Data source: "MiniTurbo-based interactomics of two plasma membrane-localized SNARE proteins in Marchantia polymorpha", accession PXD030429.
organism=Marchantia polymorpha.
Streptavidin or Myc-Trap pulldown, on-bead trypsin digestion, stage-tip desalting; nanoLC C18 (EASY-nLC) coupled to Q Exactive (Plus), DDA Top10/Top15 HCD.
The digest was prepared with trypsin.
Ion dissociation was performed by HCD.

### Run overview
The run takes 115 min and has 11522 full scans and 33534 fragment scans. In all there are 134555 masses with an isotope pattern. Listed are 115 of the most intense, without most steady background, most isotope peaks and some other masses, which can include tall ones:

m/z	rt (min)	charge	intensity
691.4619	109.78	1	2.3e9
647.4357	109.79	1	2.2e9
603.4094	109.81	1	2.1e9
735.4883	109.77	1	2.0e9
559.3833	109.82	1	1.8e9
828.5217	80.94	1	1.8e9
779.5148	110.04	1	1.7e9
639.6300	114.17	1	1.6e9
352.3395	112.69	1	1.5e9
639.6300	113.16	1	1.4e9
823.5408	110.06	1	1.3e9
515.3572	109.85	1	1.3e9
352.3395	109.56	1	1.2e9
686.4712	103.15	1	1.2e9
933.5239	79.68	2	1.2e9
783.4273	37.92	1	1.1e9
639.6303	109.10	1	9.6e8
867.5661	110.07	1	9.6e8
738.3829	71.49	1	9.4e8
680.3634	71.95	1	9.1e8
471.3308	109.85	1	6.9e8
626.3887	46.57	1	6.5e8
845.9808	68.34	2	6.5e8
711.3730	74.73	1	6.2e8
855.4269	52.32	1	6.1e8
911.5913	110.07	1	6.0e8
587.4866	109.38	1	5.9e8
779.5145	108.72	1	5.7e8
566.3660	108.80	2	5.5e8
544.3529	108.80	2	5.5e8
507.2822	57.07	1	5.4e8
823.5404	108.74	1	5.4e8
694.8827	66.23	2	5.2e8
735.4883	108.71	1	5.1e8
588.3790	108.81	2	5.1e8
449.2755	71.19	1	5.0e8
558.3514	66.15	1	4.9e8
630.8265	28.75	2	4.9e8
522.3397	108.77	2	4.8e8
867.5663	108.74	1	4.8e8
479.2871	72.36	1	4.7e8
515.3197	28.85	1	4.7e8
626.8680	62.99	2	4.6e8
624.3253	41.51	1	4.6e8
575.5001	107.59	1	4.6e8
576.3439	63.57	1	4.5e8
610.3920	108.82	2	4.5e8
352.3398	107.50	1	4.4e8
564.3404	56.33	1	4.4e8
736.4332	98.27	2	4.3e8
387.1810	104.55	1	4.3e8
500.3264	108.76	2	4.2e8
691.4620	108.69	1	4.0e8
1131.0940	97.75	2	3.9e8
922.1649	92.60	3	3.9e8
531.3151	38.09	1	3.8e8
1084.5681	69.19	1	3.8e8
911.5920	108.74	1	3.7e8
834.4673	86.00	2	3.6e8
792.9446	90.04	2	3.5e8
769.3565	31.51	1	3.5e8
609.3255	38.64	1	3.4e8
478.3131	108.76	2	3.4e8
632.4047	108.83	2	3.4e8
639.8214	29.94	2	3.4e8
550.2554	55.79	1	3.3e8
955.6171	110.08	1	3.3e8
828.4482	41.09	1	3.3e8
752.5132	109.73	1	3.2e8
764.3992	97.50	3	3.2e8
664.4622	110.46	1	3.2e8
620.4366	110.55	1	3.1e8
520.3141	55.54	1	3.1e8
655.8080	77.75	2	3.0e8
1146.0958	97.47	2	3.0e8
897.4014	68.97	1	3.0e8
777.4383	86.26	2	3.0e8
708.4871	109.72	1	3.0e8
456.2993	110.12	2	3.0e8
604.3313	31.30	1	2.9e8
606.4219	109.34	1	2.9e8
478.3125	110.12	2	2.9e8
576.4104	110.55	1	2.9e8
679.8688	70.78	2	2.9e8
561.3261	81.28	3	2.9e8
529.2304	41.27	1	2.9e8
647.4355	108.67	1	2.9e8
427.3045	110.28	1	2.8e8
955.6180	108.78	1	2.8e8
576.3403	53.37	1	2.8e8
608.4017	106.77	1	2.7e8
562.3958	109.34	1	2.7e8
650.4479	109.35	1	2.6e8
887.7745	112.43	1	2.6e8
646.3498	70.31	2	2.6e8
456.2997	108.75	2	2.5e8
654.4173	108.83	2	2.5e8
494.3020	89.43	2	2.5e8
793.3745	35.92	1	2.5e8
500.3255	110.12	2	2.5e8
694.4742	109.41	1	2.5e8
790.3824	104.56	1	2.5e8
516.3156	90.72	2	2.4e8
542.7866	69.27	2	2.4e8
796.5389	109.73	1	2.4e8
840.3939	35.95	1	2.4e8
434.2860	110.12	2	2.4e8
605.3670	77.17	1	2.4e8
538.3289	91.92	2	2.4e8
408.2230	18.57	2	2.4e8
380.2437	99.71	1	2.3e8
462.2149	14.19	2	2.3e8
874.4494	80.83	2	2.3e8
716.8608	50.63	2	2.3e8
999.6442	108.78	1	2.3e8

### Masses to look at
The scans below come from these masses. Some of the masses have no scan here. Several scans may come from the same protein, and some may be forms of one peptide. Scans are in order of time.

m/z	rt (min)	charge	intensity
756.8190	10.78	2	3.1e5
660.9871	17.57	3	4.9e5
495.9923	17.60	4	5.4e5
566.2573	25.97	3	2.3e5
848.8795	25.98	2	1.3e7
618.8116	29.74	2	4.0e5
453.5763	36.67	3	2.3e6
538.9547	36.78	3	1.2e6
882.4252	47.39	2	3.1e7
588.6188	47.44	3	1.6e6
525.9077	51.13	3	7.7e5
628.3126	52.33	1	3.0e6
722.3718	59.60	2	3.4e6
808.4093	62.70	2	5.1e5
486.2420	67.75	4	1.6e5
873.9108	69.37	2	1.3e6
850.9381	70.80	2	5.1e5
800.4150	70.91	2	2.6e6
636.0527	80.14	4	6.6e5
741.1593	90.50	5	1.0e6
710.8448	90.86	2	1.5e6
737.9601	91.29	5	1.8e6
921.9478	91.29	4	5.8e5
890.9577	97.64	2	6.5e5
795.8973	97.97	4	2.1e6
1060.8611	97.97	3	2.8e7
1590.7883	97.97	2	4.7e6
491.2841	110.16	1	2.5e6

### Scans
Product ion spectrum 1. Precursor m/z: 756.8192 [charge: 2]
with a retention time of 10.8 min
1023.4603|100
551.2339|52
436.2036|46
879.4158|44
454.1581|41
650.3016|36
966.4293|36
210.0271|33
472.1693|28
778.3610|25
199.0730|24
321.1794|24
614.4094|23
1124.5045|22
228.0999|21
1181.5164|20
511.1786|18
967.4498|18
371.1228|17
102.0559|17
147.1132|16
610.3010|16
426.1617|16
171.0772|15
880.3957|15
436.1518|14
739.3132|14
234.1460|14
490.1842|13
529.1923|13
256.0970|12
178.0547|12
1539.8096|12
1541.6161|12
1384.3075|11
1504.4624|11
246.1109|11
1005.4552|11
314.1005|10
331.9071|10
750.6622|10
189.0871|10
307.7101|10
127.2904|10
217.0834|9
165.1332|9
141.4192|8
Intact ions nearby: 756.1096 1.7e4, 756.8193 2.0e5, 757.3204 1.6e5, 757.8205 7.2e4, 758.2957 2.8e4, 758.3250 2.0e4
Proposed sequence: ESDGTGSTQVDDSSK (confident)
Explained peaks: y1 +K at 147.11, y2 +S at 234.15, y3 +S at 321.18, y4 +D at 436.20, y5 +D at 551.23, y6 +V at 650.30, y7 +Q at 778.36, y8 +T at 879.42, y9 +S at 966.43, y10 +G at 1023.46, y11 +T at 1124.50, y12 +G at 1181.52, b2 +ES at 217.08, b5 +DGT at 490.18, y10-H2O at 1005.46, b2-H2O at 199.07, b3-H2O at 314.10, b4-H2O at 371.12, b5-H2O at 472.17, b6-H2O at 529.19, a1 at 102.06, a2 at 189.09, internal-TGS-H2O at 228.10, internal-TGS at 246.11

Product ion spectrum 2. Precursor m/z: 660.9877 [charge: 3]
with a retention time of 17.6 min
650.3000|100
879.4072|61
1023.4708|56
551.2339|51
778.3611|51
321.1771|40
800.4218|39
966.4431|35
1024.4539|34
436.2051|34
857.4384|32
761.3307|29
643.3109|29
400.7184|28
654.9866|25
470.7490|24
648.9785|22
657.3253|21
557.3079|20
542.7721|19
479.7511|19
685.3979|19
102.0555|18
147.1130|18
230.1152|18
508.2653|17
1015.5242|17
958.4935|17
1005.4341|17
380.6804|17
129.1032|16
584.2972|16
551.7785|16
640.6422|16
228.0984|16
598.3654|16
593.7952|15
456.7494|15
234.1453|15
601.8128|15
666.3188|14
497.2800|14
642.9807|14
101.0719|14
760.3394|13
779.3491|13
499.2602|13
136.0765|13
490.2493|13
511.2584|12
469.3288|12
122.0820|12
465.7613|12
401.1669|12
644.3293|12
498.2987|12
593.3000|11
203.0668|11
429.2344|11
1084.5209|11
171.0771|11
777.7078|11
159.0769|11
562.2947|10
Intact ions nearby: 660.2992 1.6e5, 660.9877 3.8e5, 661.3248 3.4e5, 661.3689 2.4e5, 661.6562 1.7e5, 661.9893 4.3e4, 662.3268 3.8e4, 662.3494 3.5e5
Against scan 1, this peptide measures about 468.32 Da heavier. Recurring here: scan 1's y3, y4, y5, y6, y7, y8, y9 and y10. Moved by the same mass: that scan's b2 to 685.40 (b6 here), b5 to 958.49 (b9 here).
Proposed sequence: RKALESDGTGSTQVDDSSK (confident)
Explained peaks: y1 +K at 147.11, y2 +S at 234.15, y3 +S at 321.18, y4 +D at 436.21, y5 +D at 551.23, y6 +V at 650.30, y7 +Q at 778.36, y8 +T at 879.41, y9 +S at 966.44, y10 +G at 1023.47, b4 at 469.33, b5 +E at 598.37, b6 +S at 685.40, b7 +D at 800.42, b7^2+ at 400.72, b8 +G at 857.44, b8^2+ at 429.23, b9 +T at 958.49, b9^2+ at 479.75, b10 +G at 1015.52, b10^2+ at 508.27, b11^2+ +S at 551.78, b13^2+ +TQ at 666.32, y1-H2O at 129.10, y7-H2O at 760.34, y7-NH3 at 761.33, y7-H2O^2+ at 380.68, y10-H2O at 1005.43, b9-H2O^2+ at 470.75, b10-H2O^2+ at 499.26, b11-H2O at 1084.52, b11-H2O^2+ at 542.77, b12-H2O^2+ at 593.30, b12-NH3^2+ at 593.80, b13-H2O^2+ at 657.33, p-H2O^3+ at 654.99, internal-GT at 159.08, internal-SD at 203.07, internal-TQ at 230.12, imm Q at 101.07, imm E at 102.06

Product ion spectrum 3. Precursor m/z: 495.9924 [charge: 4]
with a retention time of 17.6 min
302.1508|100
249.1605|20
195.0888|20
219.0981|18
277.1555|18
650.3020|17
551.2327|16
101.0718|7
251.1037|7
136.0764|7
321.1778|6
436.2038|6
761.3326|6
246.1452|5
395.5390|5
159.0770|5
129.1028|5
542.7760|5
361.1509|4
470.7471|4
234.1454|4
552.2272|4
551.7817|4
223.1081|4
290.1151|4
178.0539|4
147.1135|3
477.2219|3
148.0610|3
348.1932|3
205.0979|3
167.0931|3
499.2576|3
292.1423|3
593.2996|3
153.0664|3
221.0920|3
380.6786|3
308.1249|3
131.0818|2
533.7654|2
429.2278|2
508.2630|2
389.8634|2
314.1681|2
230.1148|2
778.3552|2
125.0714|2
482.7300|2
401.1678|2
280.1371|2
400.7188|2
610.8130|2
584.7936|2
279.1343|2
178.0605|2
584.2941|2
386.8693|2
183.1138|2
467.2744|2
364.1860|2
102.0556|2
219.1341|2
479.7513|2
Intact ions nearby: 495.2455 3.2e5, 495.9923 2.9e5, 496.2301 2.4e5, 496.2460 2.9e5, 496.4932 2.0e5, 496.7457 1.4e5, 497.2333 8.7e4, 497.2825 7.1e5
Same neutral mass as scan 2, at another charge and at about the same time. The peaks in common include scan 2's b11^2+, y1, y2, y3, y4, y5, y6 and y7.
Proposed sequence: RKALESDGTGSTQVDDSSK (confident)
Explained peaks: y1 +K at 147.11, y2 +S at 234.15, y3 +S at 321.18, y4 +D at 436.20, y5 +D at 551.23, y6 +V at 650.30, y7 +Q at 778.36, b7^2+ at 400.72, b8^2+ +G at 429.23, b9^2+ +T at 479.75, b10^2+ +G at 508.26, b11^2+ +S at 551.78, y1-H2O at 129.10, y7-NH3 at 761.33, y7-H2O^2+ at 380.68, b9-H2O^2+ at 470.75, b10-H2O^2+ at 499.26, b11-H2O^2+ at 542.78, b12-H2O^2+ at 593.30, imm Q at 101.07, imm E at 102.06

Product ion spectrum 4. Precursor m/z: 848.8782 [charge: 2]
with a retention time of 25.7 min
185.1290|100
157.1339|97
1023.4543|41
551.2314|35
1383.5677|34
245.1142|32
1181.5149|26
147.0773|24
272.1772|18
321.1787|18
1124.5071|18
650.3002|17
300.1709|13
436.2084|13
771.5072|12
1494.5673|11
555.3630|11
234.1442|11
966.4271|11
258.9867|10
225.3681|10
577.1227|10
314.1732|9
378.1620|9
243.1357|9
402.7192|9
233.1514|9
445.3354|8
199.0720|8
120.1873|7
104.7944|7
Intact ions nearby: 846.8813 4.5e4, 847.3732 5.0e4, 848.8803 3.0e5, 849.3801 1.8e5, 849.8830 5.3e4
Against scan 1, the neutral mass is about 184.12 Da heavier. Shared peaks include that scan's y3, y4, y5, y6, y9, y10, y11 and y12.
Proposed sequence: ALESDGTGSTQVDDSSK (confident)
Explained peaks: y2 +SK at 234.14, y3 +S at 321.18, y4 +D at 436.21, y5 +D at 551.23, y6 +V at 650.30, y9 +STQ at 966.43, y10 +G at 1023.45, y11 +T at 1124.51, y12 +G at 1181.51, y14 +SD at 1383.57, b2 +AL at 185.13, b3 +E at 314.17, a2 at 157.13, internal-LE at 243.14

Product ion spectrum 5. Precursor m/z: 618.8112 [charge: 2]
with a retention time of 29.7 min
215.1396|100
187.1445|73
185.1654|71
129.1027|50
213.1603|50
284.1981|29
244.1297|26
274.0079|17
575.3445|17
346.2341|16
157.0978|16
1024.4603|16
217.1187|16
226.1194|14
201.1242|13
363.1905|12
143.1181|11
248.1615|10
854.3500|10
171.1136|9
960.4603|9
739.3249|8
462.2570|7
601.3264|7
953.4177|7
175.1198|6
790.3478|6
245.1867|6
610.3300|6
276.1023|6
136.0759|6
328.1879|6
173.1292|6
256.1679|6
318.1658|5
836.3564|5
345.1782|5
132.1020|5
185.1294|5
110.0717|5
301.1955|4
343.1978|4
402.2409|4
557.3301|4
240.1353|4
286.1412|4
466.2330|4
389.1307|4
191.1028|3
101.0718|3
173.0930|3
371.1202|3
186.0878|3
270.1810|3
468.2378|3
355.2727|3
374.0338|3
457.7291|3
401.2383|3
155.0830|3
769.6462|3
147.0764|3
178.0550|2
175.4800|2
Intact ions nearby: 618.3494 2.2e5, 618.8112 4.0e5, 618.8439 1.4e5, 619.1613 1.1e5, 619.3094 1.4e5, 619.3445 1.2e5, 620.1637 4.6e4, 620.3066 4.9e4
Proposed sequence: VIAVDGSEKM[Oxidation]TA (confident)
Explained peaks: y2 +TA at 191.10, y4 +KM[Oxidation] at 466.23, y7 +GSE at 739.32, y8 +D at 854.35, y9 +V at 953.42, y10 +A at 1024.46, b2 +VI at 213.16, b3 +A at 284.20, y2-H2O at 173.09, y8-H2O at 836.36, y10-CH4SO at 960.46, a2 at 185.17, internal-AVD at 286.14, internal-SEK at 345.18, internal-DGSE at 389.13

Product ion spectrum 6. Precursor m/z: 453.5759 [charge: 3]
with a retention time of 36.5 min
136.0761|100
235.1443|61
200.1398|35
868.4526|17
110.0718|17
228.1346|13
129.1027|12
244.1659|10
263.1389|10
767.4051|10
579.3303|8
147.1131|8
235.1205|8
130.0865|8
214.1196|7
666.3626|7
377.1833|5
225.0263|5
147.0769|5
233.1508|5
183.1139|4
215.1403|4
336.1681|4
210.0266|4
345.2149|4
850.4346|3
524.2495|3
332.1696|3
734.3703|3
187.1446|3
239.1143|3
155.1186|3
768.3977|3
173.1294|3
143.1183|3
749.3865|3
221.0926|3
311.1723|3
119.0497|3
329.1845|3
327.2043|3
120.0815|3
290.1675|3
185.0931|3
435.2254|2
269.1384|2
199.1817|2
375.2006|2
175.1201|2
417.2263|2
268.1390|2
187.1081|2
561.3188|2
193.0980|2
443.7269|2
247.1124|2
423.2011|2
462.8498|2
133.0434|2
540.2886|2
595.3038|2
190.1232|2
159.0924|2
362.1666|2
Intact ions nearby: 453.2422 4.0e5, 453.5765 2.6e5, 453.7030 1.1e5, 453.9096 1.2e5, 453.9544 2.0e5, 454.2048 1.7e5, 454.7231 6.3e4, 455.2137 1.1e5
Proposed sequence: YVNLTTSPHTPK as its M+1 isotope (confident)
Explained peaks: y1 +K at 147.11, y2 +P at 244.17, y3 +T at 345.21, y5 +PH at 579.33, y5^2+ at 290.17, y6 +S at 666.36, y7 +T at 767.41, y8 +T at 868.45, b2 +YV at 263.14, b3 +N at 377.18, y1-H2O at 129.10, y1-NH3 at 130.09, y3-H2O at 327.20, y5-H2O at 561.32, y7-H2O at 749.39, y7-H2O^2+ at 375.20, y8-H2O at 850.43, a2 at 235.14, internal-SP at 185.09, internal-LT-CO at 187.14, internal-NL-CO at 200.14, internal-VN at 214.12, internal-LT at 215.14, internal-NL at 228.13, internal-PH at 235.12, internal-HT at 239.11, internal-NLT-H2O at 311.17, internal-NLT at 329.18, internal-PHT at 336.17, internal-TSPH at 423.20, imm H at 110.07, imm Y at 136.08

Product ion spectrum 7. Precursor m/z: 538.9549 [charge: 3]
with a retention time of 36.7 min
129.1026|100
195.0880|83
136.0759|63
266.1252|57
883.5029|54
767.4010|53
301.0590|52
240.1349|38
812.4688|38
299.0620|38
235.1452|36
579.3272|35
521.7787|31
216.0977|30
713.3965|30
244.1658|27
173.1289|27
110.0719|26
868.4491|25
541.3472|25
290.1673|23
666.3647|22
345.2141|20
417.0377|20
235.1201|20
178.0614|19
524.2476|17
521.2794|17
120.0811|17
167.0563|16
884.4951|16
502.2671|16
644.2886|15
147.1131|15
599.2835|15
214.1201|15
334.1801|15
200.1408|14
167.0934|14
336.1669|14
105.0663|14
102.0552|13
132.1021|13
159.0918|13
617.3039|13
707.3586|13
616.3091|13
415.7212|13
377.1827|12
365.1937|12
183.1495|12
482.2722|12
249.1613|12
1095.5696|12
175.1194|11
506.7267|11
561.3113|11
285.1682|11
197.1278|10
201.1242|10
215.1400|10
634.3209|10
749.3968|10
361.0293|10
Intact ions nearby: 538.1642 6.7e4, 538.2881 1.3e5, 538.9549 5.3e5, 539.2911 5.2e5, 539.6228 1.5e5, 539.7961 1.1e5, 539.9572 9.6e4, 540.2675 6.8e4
Proposed sequence: EKYVNLTTSPHTPK (confident)
Explained peaks: y1 +K at 147.11, y2 +P at 244.17, y3 +T at 345.21, y4 +H at 482.27, y5 +P at 579.33, y5^2+ at 290.17, y6 +S at 666.36, y7 +T at 767.40, y8 +T at 868.45, y10 +NL at 1095.57, b5 at 634.32, y1-H2O at 129.10, y5-H2O at 561.31, y7-H2O at 749.40, b2-H2O at 240.13, b4-H2O at 502.27, b5-H2O at 616.31, b7-H2O^2+ at 415.72, a1 at 102.06, internal-PHT at 336.17, internal-YVN at 377.18, imm H at 110.07, imm Y at 136.08

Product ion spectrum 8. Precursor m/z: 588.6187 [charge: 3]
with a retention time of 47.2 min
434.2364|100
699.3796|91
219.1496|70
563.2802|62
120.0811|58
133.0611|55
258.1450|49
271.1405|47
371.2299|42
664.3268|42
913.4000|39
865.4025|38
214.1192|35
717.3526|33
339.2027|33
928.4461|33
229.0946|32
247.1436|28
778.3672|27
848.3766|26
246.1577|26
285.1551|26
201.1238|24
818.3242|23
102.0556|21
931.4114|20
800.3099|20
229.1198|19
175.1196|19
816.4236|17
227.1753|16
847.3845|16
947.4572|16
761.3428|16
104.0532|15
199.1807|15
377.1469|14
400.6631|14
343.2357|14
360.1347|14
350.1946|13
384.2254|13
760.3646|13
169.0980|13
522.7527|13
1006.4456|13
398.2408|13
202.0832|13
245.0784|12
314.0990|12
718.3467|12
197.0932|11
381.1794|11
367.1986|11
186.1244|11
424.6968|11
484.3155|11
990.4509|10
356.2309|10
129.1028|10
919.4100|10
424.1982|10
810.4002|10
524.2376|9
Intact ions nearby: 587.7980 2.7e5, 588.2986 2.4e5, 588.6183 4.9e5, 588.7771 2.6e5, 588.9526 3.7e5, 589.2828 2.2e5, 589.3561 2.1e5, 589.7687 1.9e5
Proposed sequence: VNGLLDESASNTEGTTR (confident)
Explained peaks: y1 +R at 175.12, y4 +GTT at 434.24, y5 +E at 563.28, y6 +T at 664.33, y7 +N at 778.37, y8 +S at 865.40, b2 +VN at 214.12, b3 +G at 271.14, b4 +L at 384.23, y7-H2O at 760.36, y7-NH3 at 761.34, y7-NH3^2+ at 381.18, y8-H2O at 847.38, y8-NH3 at 848.38, y8-H2O^2+ at 424.20, y9-NH3 at 919.41, y10-NH3 at 1006.45, b2-NH3 at 197.09, b4-NH3 at 367.20, b8-H2O at 810.40, a2 at 186.12, a4 at 356.23, internal-NGL at 285.16, internal-NGLL at 398.24, imm E at 102.06

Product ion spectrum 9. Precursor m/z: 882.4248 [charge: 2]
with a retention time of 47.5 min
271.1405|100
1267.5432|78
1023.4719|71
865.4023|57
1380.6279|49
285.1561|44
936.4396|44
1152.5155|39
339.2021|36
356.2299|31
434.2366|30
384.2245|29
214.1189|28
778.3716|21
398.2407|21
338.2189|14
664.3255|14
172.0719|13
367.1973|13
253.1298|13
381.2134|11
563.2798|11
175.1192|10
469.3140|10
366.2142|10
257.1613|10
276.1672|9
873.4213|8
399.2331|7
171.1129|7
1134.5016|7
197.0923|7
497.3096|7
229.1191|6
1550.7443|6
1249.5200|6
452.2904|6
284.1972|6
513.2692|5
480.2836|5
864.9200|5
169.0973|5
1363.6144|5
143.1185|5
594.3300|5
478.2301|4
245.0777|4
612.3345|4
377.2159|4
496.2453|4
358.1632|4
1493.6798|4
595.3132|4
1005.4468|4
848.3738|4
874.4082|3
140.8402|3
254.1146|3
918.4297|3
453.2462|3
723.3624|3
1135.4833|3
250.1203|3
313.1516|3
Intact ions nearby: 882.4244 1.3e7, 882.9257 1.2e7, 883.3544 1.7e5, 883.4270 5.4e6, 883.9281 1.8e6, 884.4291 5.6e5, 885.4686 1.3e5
Same neutral mass as scan 8, in a different charge state and at about the same time. Recurring here: scan 8's b3, b4, y1, y4, y5, y6, y7 and y8.
Proposed sequence: VNGLLDESASNTEGTTR (confident)
Explained peaks: y1 +R at 175.12, y2 +T at 276.17, y3 +T at 377.22, y4 +G at 434.24, y5 +E at 563.28, y6 +T at 664.33, y7 +N at 778.37, y8 +S at 865.40, y9 +A at 936.44, y10 +S at 1023.47, y11 +E at 1152.52, y12 +D at 1267.54, y13 +L at 1380.63, y15 +GL at 1550.74, b2 +VN at 214.12, b3 +G at 271.14, b4 +L at 384.22, b5 +L at 497.31, b6 +D at 612.33, y8-NH3 at 848.37, y9-H2O at 918.43, y11-H2O at 1134.50, y11-NH3 at 1135.48, y12-H2O at 1249.52, b2-NH3 at 197.09, b3-H2O at 253.13, b3-NH3 at 254.11, b4-H2O at 366.21, b4-NH3 at 367.20, b5-NH3 at 480.28, b6-H2O at 594.33, b6-NH3 at 595.31, b7-H2O at 723.36, a4 at 356.23, a5 at 469.31, p-H2O^2+ at 873.42, internal-GL-CO at 143.12, internal-GL at 171.11, internal-NG at 172.07, internal-LD at 229.12, internal-DE at 245.08, internal-GLL at 284.20, internal-NGL at 285.16, internal-LDE at 358.16, internal-NGLL at 398.24

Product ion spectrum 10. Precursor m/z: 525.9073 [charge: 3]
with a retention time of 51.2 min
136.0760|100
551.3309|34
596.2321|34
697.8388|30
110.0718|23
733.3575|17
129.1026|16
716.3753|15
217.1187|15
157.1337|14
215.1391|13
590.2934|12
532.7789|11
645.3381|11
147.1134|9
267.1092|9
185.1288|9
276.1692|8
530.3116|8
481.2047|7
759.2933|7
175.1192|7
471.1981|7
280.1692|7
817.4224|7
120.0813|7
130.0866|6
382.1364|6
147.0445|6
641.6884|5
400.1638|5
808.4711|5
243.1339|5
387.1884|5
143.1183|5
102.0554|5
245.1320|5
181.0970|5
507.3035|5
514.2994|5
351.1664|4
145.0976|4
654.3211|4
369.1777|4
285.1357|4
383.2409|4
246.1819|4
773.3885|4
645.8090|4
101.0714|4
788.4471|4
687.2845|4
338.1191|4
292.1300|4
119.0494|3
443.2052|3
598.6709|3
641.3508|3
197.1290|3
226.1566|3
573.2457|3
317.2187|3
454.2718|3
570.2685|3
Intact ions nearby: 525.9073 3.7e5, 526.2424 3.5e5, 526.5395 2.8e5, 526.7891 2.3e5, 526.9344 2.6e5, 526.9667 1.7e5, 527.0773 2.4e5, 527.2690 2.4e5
Proposed sequence: HEDVDYTADFHVK (confident)
Explained peaks: y1 +K at 147.11, y2 +V at 246.18, y3 +H at 383.24, y4 +F at 530.31, y5 +D at 645.34, y6 +A at 716.38, y7 +T at 817.42, b2 +HE at 267.11, b3 +D at 382.14, b4 +V at 481.20, b5 +D at 596.23, b6 +Y at 759.29, y1-H2O at 129.10, y1-NH3 at 130.09, internal-FH at 285.14, internal-DFH at 400.16, internal-ADFH at 471.20, imm E at 102.06, imm H at 110.07, imm F at 120.08, imm Y at 136.08

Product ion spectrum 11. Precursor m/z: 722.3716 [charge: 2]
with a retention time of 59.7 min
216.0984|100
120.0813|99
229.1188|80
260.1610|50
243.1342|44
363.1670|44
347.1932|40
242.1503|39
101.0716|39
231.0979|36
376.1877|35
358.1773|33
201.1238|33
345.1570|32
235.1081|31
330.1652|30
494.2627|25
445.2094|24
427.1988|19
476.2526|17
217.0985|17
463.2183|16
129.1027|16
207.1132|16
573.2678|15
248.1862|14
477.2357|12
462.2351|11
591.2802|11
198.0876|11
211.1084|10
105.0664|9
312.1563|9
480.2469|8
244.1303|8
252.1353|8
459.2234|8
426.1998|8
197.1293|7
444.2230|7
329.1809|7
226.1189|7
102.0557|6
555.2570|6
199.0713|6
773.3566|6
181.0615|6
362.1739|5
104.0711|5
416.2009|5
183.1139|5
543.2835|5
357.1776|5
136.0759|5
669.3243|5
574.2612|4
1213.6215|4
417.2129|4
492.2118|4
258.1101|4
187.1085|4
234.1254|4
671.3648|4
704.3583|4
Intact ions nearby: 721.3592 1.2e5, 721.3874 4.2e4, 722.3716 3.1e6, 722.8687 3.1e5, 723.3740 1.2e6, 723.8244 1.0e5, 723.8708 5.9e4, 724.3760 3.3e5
Proposed sequence: unidentified

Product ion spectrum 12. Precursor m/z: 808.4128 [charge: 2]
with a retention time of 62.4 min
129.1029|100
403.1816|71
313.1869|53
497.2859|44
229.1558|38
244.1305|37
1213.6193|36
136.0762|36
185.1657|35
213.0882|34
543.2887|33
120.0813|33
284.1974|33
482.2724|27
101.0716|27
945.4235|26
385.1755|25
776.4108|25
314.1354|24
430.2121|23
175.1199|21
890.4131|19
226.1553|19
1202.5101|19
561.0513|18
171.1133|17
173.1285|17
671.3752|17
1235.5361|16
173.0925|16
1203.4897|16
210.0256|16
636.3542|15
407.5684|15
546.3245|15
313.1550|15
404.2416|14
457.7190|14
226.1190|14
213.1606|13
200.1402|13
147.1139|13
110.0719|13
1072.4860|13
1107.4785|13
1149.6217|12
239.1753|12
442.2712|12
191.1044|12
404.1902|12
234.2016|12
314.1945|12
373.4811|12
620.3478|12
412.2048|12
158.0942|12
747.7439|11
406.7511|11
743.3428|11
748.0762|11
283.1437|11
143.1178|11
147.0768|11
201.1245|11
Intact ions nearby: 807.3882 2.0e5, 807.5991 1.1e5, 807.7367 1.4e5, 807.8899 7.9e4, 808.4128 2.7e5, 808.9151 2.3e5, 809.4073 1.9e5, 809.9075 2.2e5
Proposed sequence: DKWLKPGGAM[Oxidation]LPDTA (possible)
Explained peaks: y2 +TA at 191.10, y4 +PD at 403.18, y10 at 945.42, b2 +DK at 244.13, b3 +W at 430.21, b4 +L at 543.29, b5 +K at 671.38, b11 at 1213.62, y2-H2O at 173.09, y4-H2O at 385.18, b2-H2O at 226.12, b3-H2O at 412.20, p-CH4SO^2+ at 776.41, internal-PDT at 314.14

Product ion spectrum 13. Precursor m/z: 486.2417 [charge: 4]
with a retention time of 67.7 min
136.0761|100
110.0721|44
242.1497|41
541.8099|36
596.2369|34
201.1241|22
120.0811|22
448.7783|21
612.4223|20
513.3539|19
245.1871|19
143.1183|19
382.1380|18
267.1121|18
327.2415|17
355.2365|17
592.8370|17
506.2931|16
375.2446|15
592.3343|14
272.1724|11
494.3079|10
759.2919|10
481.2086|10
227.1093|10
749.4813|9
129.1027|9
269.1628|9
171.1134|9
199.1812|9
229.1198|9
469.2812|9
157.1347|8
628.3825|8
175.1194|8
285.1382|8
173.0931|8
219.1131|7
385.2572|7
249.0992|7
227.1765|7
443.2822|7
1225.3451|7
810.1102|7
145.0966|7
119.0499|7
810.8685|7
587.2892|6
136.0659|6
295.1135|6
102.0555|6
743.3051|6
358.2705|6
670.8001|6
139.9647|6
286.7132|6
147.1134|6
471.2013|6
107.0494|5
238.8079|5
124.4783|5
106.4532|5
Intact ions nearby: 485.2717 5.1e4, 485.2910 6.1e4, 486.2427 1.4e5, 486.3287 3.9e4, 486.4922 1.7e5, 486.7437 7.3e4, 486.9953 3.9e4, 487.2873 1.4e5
Against scan 10, the neutral mass is about 366.24 Da heavier. Shared peaks include scan 10's b2, b3, b4, b5 and b6. Moved by the same mass: that scan's y1 to 513.35 (y4 here), y2 to 612.42 (y5 here), y3 to 749.48 (y6 here).
Proposed sequence: HEDVDYTADFHVKLPR (confident)
Explained peaks: y1 +R at 175.12, y2 +P at 272.17, y3 +L at 385.26, y4 +K at 513.35, y5 +V at 612.42, y6 +H at 749.48, y6^2+ at 375.24, y7^2+ +F at 448.78, y8^2+ +D at 506.29, y9^2+ +A at 541.81, y10^2+ +T at 592.33, b2 +HE at 267.11, b3 +D at 382.14, b4 +V at 481.21, b5 +D at 596.24, b6 +Y at 759.29, b2-H2O at 249.10, internal-TA-CO at 145.10, internal-TA at 173.09, internal-FH at 285.14, internal-ADFH at 471.20, imm E at 102.06, imm H at 110.07, imm F at 120.08, imm Y at 136.08, y10^2+ isotope at 592.84

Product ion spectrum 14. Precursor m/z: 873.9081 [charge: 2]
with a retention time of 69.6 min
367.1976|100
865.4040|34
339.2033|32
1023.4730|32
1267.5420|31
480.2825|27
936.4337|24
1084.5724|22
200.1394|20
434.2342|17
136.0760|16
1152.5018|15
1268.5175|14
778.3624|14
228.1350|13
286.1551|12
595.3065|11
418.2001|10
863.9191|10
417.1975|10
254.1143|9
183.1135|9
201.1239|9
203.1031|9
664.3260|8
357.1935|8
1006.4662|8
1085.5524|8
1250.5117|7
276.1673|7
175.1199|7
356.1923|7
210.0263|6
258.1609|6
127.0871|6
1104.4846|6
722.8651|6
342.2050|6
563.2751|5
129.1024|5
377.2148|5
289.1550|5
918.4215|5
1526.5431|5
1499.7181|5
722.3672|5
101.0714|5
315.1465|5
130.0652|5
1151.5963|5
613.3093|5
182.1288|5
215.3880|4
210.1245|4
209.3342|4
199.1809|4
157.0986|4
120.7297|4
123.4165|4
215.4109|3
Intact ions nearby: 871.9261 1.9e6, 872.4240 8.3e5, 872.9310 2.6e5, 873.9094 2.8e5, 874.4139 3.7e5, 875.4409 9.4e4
Compared with scan 8, the neutral mass is about 17.03 Da lighter. The peaks in common include that scan's y1, y4, y5, y6, y7 and y8. Shifted by that mass: that scan's b3 to 254.11, b4 to 367.20.
Proposed sequence: VN[Ammonia-loss]GLLDESASNTEGTTR (likely)
Explained peaks: y1 +R at 175.12, y2 +T at 276.17, y3 +T at 377.21, y4 +G at 434.23, y5 +E at 563.28, y6 +T at 664.33, y7 +N at 778.36, y8 +S at 865.40, y9 +A at 936.43, y10 +S at 1023.47, y11 +E at 1152.50, y12 +D at 1267.54, b3 +VN[Ammonia-loss]G at 254.11, b4 +L at 367.20, b5 +L at 480.28, b6 +D at 595.31, y2-H2O at 258.16, y9-H2O at 918.42, y12-NH3 at 1250.51, a4 at 339.20, internal-TT at 203.10, internal-LLD at 342.21

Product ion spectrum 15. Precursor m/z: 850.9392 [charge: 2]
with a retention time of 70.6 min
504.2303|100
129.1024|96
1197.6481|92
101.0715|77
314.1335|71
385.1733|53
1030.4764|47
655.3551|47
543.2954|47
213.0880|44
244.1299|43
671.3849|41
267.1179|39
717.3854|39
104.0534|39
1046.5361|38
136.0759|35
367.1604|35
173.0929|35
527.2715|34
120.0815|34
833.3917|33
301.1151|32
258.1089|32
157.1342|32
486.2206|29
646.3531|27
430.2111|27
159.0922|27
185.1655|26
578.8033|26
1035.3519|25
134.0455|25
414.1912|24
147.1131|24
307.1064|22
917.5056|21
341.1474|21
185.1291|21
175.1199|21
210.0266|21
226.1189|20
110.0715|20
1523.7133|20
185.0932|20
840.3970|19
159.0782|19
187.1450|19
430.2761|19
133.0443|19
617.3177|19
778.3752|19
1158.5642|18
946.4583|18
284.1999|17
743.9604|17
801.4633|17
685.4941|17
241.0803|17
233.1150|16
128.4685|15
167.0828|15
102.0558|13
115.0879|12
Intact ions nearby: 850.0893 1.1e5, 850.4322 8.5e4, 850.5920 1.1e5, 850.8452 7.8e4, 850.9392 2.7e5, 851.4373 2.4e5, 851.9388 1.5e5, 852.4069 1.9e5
Proposed sequence: DKWLKPGGAMLPDTAT (probable)
Explained peaks: y5 at 504.23, y6 +L at 617.32, y11 at 1030.48, y12 +K at 1158.56, b2 +DK at 244.13, b3 +W at 430.21, b4 +L at 543.30, b5 +K at 671.38, b11 at 1197.65, y1-H2O at 102.06, y2-H2O at 173.09, y5-H2O at 486.22, b2-H2O at 226.12, internal-PDT at 314.13, internal-PDTA at 385.17, imm M at 104.05, imm W at 159.09

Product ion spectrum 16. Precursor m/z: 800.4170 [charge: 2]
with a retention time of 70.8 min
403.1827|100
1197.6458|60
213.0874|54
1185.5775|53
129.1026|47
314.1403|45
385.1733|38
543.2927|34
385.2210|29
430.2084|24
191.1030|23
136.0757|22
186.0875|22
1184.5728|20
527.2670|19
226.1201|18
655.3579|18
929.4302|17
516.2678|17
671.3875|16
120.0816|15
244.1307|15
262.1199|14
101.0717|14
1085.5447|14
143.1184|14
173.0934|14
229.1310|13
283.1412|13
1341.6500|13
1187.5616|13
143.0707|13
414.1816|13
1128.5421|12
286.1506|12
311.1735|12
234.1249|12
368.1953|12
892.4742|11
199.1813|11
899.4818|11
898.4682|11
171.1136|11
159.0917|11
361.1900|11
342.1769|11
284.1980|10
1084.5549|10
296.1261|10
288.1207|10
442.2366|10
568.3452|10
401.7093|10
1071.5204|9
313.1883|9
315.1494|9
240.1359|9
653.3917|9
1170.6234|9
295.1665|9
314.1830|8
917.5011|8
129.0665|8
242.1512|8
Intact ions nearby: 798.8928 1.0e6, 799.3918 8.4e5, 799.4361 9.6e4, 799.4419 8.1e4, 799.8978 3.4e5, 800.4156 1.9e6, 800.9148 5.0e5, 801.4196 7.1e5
Compared with scan 15, the neutral mass is about 101.04 Da lighter. The peaks in common include that scan's b2, b3, b4, b5 and b11. Moved by the same mass: that scan's y5 to 403.18 (y4 here), y6 to 516.27 (y5 here).
Proposed sequence: DKWLKPGGAMLPDTA (confident)
Explained peaks: y2 +TA at 191.10, y4 +PD at 403.18, y5 +L at 516.27, y12 at 1170.62, b2 +DK at 244.13, b3 +W at 430.21, b4 +L at 543.29, b5 +K at 671.39, b10 at 1084.55, b11 +L at 1197.65, y2-H2O at 173.09, y3-H2O at 288.12, y4-H2O at 385.17, b2-H2O at 226.12, internal-GGA at 186.09, internal-PGGA at 283.14, internal-PGGAM at 414.18, internal-PGGAML at 527.27, imm W at 159.09

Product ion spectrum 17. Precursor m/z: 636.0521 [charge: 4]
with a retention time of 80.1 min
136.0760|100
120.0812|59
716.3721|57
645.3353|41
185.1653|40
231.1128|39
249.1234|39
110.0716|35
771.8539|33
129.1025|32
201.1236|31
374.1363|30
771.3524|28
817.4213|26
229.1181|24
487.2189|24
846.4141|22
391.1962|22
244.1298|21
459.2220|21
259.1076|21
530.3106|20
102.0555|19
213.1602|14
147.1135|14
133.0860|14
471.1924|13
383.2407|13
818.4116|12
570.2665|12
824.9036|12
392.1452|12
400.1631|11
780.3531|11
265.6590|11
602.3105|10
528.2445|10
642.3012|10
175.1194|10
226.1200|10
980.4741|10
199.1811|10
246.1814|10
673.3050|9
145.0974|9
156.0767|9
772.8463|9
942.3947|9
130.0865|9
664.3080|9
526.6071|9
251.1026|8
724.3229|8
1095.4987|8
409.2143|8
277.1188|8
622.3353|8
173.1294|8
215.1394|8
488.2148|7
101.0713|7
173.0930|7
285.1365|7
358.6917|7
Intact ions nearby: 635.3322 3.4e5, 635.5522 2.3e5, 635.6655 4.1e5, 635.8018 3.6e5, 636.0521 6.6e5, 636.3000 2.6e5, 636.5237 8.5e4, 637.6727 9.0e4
Proposed sequence: EFDLLSMKHEDVDYTADFHVK as its M+2 isotope (confident)
Explained peaks: y1 +K at 147.11, y2 +V at 246.18, y3 +H at 383.24, y4 +F at 530.31, y4^2+ at 265.66, y5 +D at 645.34, y6 +A at 716.37, y6^2+ at 358.69, y7 +T at 817.42, y7^2+ at 409.21, y8 +Y at 980.47, y9 +D at 1095.50, b2 +EF at 277.12, b3 +D at 392.15, b11^2+ at 673.31, b13^2+ +VD at 780.35, y1-H2O at 129.10, y1-NH3 at 130.09, b2-H2O at 259.11, b3-H2O at 374.14, b4-H2O at 487.22, b11-H2O^2+ at 664.31, b13-H2O^2+ at 771.35, b13-NH3^2+ at 771.85, a1 at 102.06, a2 at 249.12, internal-TA-CO at 145.10, internal-TA at 173.09, internal-LS-CO at 173.13, internal-LS at 201.12, internal-DL at 229.12, internal-FH at 285.14, internal-DFH at 400.16, imm H at 110.07, imm F at 120.08, imm Y at 136.08

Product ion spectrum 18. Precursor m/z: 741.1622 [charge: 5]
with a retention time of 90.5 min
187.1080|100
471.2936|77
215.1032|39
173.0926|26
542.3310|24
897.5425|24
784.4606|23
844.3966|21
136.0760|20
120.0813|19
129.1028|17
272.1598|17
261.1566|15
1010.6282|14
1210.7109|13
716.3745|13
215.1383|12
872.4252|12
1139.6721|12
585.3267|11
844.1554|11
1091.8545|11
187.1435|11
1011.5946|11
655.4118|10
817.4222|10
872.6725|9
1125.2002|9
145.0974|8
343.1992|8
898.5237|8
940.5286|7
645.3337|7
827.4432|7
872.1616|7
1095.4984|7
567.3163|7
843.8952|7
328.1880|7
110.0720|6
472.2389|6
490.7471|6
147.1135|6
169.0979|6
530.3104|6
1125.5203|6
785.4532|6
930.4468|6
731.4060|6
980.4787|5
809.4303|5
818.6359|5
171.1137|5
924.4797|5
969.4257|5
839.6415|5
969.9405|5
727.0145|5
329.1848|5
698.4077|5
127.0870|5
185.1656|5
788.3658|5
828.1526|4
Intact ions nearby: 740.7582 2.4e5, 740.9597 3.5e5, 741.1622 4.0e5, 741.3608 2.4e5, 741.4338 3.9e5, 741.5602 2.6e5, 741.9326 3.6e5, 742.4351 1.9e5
Proposed sequence: DVITDSC[Carbamidomethyl]LIKEFDLLSM[Oxidation]KHEDVDYTADFHVK as its M+2 isotope (probable)
Explained peaks: y1 +K at 147.11, y4 +FHV at 530.31, y5 +D at 645.33, y6 +A at 716.37, y7 +T at 817.42, y8 +Y at 980.48, y8^2+ at 490.75, y13^2+ at 788.37, b2 +DV at 215.10, b3 +I at 328.19, y1-H2O at 129.10, y14-NH3^2+ at 843.90, a2 at 187.11, imm H at 110.07, imm F at 120.08, imm Y at 136.08, y14-NH3^2+ isotope at 844.40

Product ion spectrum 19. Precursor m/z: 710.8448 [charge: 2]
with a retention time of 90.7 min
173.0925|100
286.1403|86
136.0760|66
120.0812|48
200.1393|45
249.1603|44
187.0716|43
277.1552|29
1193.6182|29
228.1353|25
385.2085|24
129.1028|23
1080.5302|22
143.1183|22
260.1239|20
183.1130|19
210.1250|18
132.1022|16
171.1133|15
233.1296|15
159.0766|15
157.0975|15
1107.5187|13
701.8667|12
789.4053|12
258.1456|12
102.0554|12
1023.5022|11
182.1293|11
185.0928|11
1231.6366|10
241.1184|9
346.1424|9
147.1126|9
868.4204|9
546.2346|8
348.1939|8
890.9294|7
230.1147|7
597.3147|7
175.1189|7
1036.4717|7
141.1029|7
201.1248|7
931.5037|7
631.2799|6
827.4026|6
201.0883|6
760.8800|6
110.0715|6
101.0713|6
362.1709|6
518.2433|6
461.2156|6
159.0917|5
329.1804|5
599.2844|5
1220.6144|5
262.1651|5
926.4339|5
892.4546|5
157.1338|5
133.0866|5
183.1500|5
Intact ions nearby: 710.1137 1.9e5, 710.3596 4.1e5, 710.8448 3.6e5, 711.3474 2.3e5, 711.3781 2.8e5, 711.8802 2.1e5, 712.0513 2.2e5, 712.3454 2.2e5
Proposed sequence: DAVVMDLGC[Carbamidomethyl]GTGIL (likely)
Explained peaks: y1 +L at 132.10, b2 +DA at 187.07, b3 +V at 286.14, b4 +V at 385.21, b6 +MD at 631.28, a2 at 159.08, a3 at 258.15

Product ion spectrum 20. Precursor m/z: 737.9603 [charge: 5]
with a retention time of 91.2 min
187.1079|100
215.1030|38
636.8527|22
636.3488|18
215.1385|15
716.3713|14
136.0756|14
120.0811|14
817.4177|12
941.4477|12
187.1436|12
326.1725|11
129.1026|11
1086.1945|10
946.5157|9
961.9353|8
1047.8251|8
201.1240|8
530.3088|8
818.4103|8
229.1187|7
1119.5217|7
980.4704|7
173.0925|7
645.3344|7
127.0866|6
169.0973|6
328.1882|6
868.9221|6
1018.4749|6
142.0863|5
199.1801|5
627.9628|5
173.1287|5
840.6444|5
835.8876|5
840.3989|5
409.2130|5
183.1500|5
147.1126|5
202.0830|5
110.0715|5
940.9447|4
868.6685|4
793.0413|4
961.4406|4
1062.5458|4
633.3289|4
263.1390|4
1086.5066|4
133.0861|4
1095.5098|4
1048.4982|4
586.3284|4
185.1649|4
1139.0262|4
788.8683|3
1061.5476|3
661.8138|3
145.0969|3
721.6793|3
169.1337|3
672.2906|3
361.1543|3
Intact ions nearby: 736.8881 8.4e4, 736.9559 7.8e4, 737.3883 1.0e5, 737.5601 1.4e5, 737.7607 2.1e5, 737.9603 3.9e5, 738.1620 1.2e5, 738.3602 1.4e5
Proposed sequence: DVITDSC[Carbamidomethyl]LIKEFDLLSMKHEDVDYTADFHVK as its M+2 isotope (probable)
Explained peaks: y1 +K at 147.11, y4 +FHV at 530.31, y5 +D at 645.33, y6 +A at 716.37, y7 +T at 817.42, y7^2+ at 409.21, y9 +DY at 1095.51, y16^2+ at 961.44, y28^3+ at 1119.52, b2 +DV at 215.10, b3 +I at 328.19, y1-H2O at 129.10, a2 at 187.11, internal-TA-CO at 145.10, internal-TA at 173.09, internal-LS-CO at 173.13, internal-IT-CO at 187.14, internal-LS at 201.12, internal-IT at 215.14, internal-DL at 229.12, internal-SC[Carbamidomethyl]L at 361.15, imm H at 110.07, imm F at 120.08, imm Y at 136.08, y16^2+ isotope at 961.94

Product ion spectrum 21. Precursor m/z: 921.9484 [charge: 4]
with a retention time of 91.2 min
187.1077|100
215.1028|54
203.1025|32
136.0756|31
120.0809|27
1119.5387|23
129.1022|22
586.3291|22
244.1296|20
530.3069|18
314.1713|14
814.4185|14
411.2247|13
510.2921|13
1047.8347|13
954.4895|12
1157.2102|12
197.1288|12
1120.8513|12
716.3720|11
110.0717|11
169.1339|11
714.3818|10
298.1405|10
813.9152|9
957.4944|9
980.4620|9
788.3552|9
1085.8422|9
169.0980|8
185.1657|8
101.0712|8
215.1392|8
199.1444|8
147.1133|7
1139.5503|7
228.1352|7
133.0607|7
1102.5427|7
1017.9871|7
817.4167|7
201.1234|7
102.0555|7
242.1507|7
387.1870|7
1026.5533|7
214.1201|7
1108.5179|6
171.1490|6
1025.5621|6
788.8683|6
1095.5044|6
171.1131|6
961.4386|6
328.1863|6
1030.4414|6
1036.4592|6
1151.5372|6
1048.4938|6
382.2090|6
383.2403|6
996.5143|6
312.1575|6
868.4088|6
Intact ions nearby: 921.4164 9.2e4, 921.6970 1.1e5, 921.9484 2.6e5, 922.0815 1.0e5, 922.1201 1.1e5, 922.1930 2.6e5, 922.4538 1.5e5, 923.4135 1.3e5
Proposed sequence: DVITDSC[Carbamidomethyl]LIKEFDLLSMKHEDVDYTADFHVK as its M+1 isotope (probable)
Explained peaks: y1 +K at 147.11, y3 +HV at 383.24, y4 +F at 530.31, y6 +AD at 716.37, y7 +T at 817.42, y9 +DY at 1095.50, y13^2+ at 788.36, y16^2+ +SMK at 961.44, y17^2+ +L at 1017.99, y27^3+ at 1085.84, y28^3+ +T at 1119.54, y29^3+ +I at 1157.21, b2 +DV at 215.10, b3 +I at 328.19, y1-H2O at 129.10, y5-H2O^2+ at 314.17, b4-H2O at 411.22, a2 at 187.11, internal-IT-H2O at 197.13, internal-LS at 201.12, internal-IT at 215.14, imm E at 102.06, imm H at 110.07, imm F at 120.08, imm Y at 136.08

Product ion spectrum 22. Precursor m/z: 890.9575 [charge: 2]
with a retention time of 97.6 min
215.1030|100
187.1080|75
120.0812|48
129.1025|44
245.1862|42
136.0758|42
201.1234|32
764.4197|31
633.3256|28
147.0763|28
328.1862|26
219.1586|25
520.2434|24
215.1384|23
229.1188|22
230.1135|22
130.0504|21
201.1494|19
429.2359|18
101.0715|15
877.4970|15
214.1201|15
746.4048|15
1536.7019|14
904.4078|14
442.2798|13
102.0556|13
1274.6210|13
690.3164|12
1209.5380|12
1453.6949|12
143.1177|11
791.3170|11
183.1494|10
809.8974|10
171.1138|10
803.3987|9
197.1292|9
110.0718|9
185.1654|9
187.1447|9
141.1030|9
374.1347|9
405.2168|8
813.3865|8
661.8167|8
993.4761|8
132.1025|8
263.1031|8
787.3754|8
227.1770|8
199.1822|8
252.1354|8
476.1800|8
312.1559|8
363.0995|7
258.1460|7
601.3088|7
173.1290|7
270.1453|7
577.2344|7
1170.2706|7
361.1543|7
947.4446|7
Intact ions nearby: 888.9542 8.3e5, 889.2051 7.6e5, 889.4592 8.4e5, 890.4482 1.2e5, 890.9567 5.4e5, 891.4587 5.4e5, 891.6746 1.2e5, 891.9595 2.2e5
Proposed sequence: DVITDSC[Carbamidomethyl]LIKEFDLL (confident)
Explained peaks: y1 +L at 132.10, y2 +L at 245.19, y6 at 764.42, y7 +I at 877.50, b2 +DV at 215.10, b3 +I at 328.19, b4 +T at 429.24, b7 +DSC[Carbamidomethyl] at 791.32, b8 +L at 904.41, b11 +IKE at 1274.62, b13 +FD at 1536.70, y2-H2O at 227.18, y6-H2O at 746.40, a2 at 187.11, internal-SC[Carbamidomethyl]L at 361.15, internal-DSC[Carbamidomethyl] at 363.10, internal-DSC[Carbamidomethyl]L at 476.18, internal-KEFD at 520.24, imm E at 102.06, imm F at 120.08

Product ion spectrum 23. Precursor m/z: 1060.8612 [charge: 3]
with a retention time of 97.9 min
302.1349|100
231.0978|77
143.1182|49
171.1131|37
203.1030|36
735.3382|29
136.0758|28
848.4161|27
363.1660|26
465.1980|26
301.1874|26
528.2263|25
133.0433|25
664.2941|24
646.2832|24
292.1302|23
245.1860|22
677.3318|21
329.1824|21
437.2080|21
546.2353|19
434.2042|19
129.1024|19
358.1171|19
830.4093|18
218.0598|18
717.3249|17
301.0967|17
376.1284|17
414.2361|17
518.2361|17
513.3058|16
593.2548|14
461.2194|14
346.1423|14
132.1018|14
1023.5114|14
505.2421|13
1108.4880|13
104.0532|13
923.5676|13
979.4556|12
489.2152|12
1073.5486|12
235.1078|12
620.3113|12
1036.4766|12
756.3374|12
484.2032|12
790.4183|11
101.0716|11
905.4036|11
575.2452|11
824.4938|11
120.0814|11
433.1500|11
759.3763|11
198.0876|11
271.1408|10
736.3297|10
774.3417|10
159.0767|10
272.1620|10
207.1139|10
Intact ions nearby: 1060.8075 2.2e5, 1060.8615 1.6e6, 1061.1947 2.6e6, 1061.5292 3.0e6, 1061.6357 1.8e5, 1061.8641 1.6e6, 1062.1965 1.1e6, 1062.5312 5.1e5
Proposed sequence: TEAYQAALMENPSLIKDAVVMDLGC[Carbamidomethyl]GTGIL (confident)
Explained peaks: y1 +L at 132.10, y2 +I at 245.19, y6 at 620.31, y7 +G at 677.33, y8 +L at 790.42, y10 +MD at 1036.48, b2 +TE at 231.10, b3 +A at 302.13, b4 +Y at 465.20, b5 +Q at 593.25, b6 +A at 664.29, b7 +A at 735.34, b8 +L at 848.42, b9 +M at 979.46, b10 +E at 1108.49, b19^2+ at 1023.51, b5-H2O at 575.25, b6-H2O at 646.28, b7-H2O at 717.32, b8-H2O at 830.41, a2 at 203.10, internal-AV-CO at 143.12, internal-GT at 159.08, internal-AV at 171.11, internal-AY-CO at 207.11, internal-GC[Carbamidomethyl] at 218.06, internal-AY at 235.11, internal-QAA at 271.14, internal-TGI at 272.16, internal-YQ at 292.13, internal-GTGI at 329.18, internal-VMD at 346.14, internal-AYQ at 363.17, internal-GC[Carbamidomethyl]GT at 376.13, internal-KDAV at 414.24, internal-AYQA at 434.20, imm Q at 101.07, imm M at 104.05, imm C(cam) at 133.04, imm Y at 136.08

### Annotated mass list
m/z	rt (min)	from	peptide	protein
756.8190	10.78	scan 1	ESDGTGSTQVDDSSK	Protein arginine N-methyltransferase domain-containing protein (A0AAF6BIF2)
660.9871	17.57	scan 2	RKALESDGTGSTQVDDSSK	Protein arginine N-methyltransferase domain-containing protein (A0AAF6BIF2)
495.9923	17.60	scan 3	RKALESDGTGSTQVDDSSK	Protein arginine N-methyltransferase domain-containing protein (A0AAF6BIF2)
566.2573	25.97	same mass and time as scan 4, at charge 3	ALESDGTGSTQVDDSSK	Protein arginine N-methyltransferase domain-containing protein (A0AAF6BIF2)
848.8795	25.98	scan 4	ALESDGTGSTQVDDSSK	Protein arginine N-methyltransferase domain-containing protein (A0AAF6BIF2)
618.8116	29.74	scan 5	VIAVDGSEKM[Oxidation]TA	Protein arginine N-methyltransferase domain-containing protein (A0AAF6BIF2)
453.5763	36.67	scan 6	YVNLTTSPHTPK as its M+1 isotope	Protein arginine N-methyltransferase domain-containing protein (A0AAF6BIF2)
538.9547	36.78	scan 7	EKYVNLTTSPHTPK	Protein arginine N-methyltransferase domain-containing protein (A0AAF6BIF2)
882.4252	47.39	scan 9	VNGLLDESASNTEGTTR	Protein arginine N-methyltransferase domain-containing protein (A0AAF6BIF2)
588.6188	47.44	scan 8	VNGLLDESASNTEGTTR	Protein arginine N-methyltransferase domain-containing protein (A0AAF6BIF2)
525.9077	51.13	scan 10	HEDVDYTADFHVK	Protein arginine N-methyltransferase domain-containing protein (A0AAF6BIF2)
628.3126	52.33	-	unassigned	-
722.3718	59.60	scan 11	unassigned	-
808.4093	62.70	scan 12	DKWLKPGGAM[Oxidation]LPDTA (uncertain)	Protein arginine N-methyltransferase domain-containing protein (A0AAF6BIF2), if the peptide is right
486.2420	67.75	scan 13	HEDVDYTADFHVKLPR	Protein arginine N-methyltransferase domain-containing protein (A0AAF6BIF2)
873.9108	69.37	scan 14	VN[Ammonia-loss]GLLDESASNTEGTTR (uncertain)	Protein arginine N-methyltransferase domain-containing protein (A0AAF6BIF2), if the peptide is right
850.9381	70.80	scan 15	DKWLKPGGAMLPDTAT	Protein arginine N-methyltransferase domain-containing protein (A0AAF6BIF2)
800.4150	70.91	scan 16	DKWLKPGGAMLPDTA	Protein arginine N-methyltransferase domain-containing protein (A0AAF6BIF2)
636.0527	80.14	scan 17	EFDLLSMKHEDVDYTADFHVK as its M+2 isotope	Protein arginine N-methyltransferase domain-containing protein (A0AAF6BIF2)
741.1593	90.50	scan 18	DVITDSC[Carbamidomethyl]LIKEFDLLSM[Oxidation]KHEDVDYTADFHVK as its M+2 isotope	Protein arginine N-methyltransferase domain-containing protein (A0AAF6BIF2)
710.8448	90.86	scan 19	DAVVMDLGC[Carbamidomethyl]GTGIL (uncertain)	Protein arginine N-methyltransferase domain-containing protein (A0AAF6BIF2), if the peptide is right
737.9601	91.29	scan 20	DVITDSC[Carbamidomethyl]LIKEFDLLSMKHEDVDYTADFHVK as its M+2 isotope	Protein arginine N-methyltransferase domain-containing protein (A0AAF6BIF2)
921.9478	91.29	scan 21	DVITDSC[Carbamidomethyl]LIKEFDLLSMKHEDVDYTADFHVK as its M+1 isotope	Protein arginine N-methyltransferase domain-containing protein (A0AAF6BIF2)
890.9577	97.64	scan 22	DVITDSC[Carbamidomethyl]LIKEFDLL	Protein arginine N-methyltransferase domain-containing protein (A0AAF6BIF2)
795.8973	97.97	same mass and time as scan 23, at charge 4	TEAYQAALMENPSLIKDAVVMDLGC[Carbamidomethyl]GTGIL	Protein arginine N-methyltransferase domain-containing protein (A0AAF6BIF2)
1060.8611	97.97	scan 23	TEAYQAALMENPSLIKDAVVMDLGC[Carbamidomethyl]GTGIL	Protein arginine N-methyltransferase domain-containing protein (A0AAF6BIF2)
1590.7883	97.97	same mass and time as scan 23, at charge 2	TEAYQAALMENPSLIKDAVVMDLGC[Carbamidomethyl]GTGIL	Protein arginine N-methyltransferase domain-containing protein (A0AAF6BIF2)
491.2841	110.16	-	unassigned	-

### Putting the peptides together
- Scans 1, 2, 3, 4, 5, 6, 7, 8, 9, 10, 13, 15, 16, 17, 18, 20, 21, 22 and 23: 15 peptides of Protein arginine N-methyltransferase domain-containing protein (Mp_5g14740, A0AAF6BIF2). These scans cover residues 322-351, 363-374, 382-398, 449-464, 512-564 and 586-599 of its 682 residues. Scans 12, 14 and 19 may belong here too.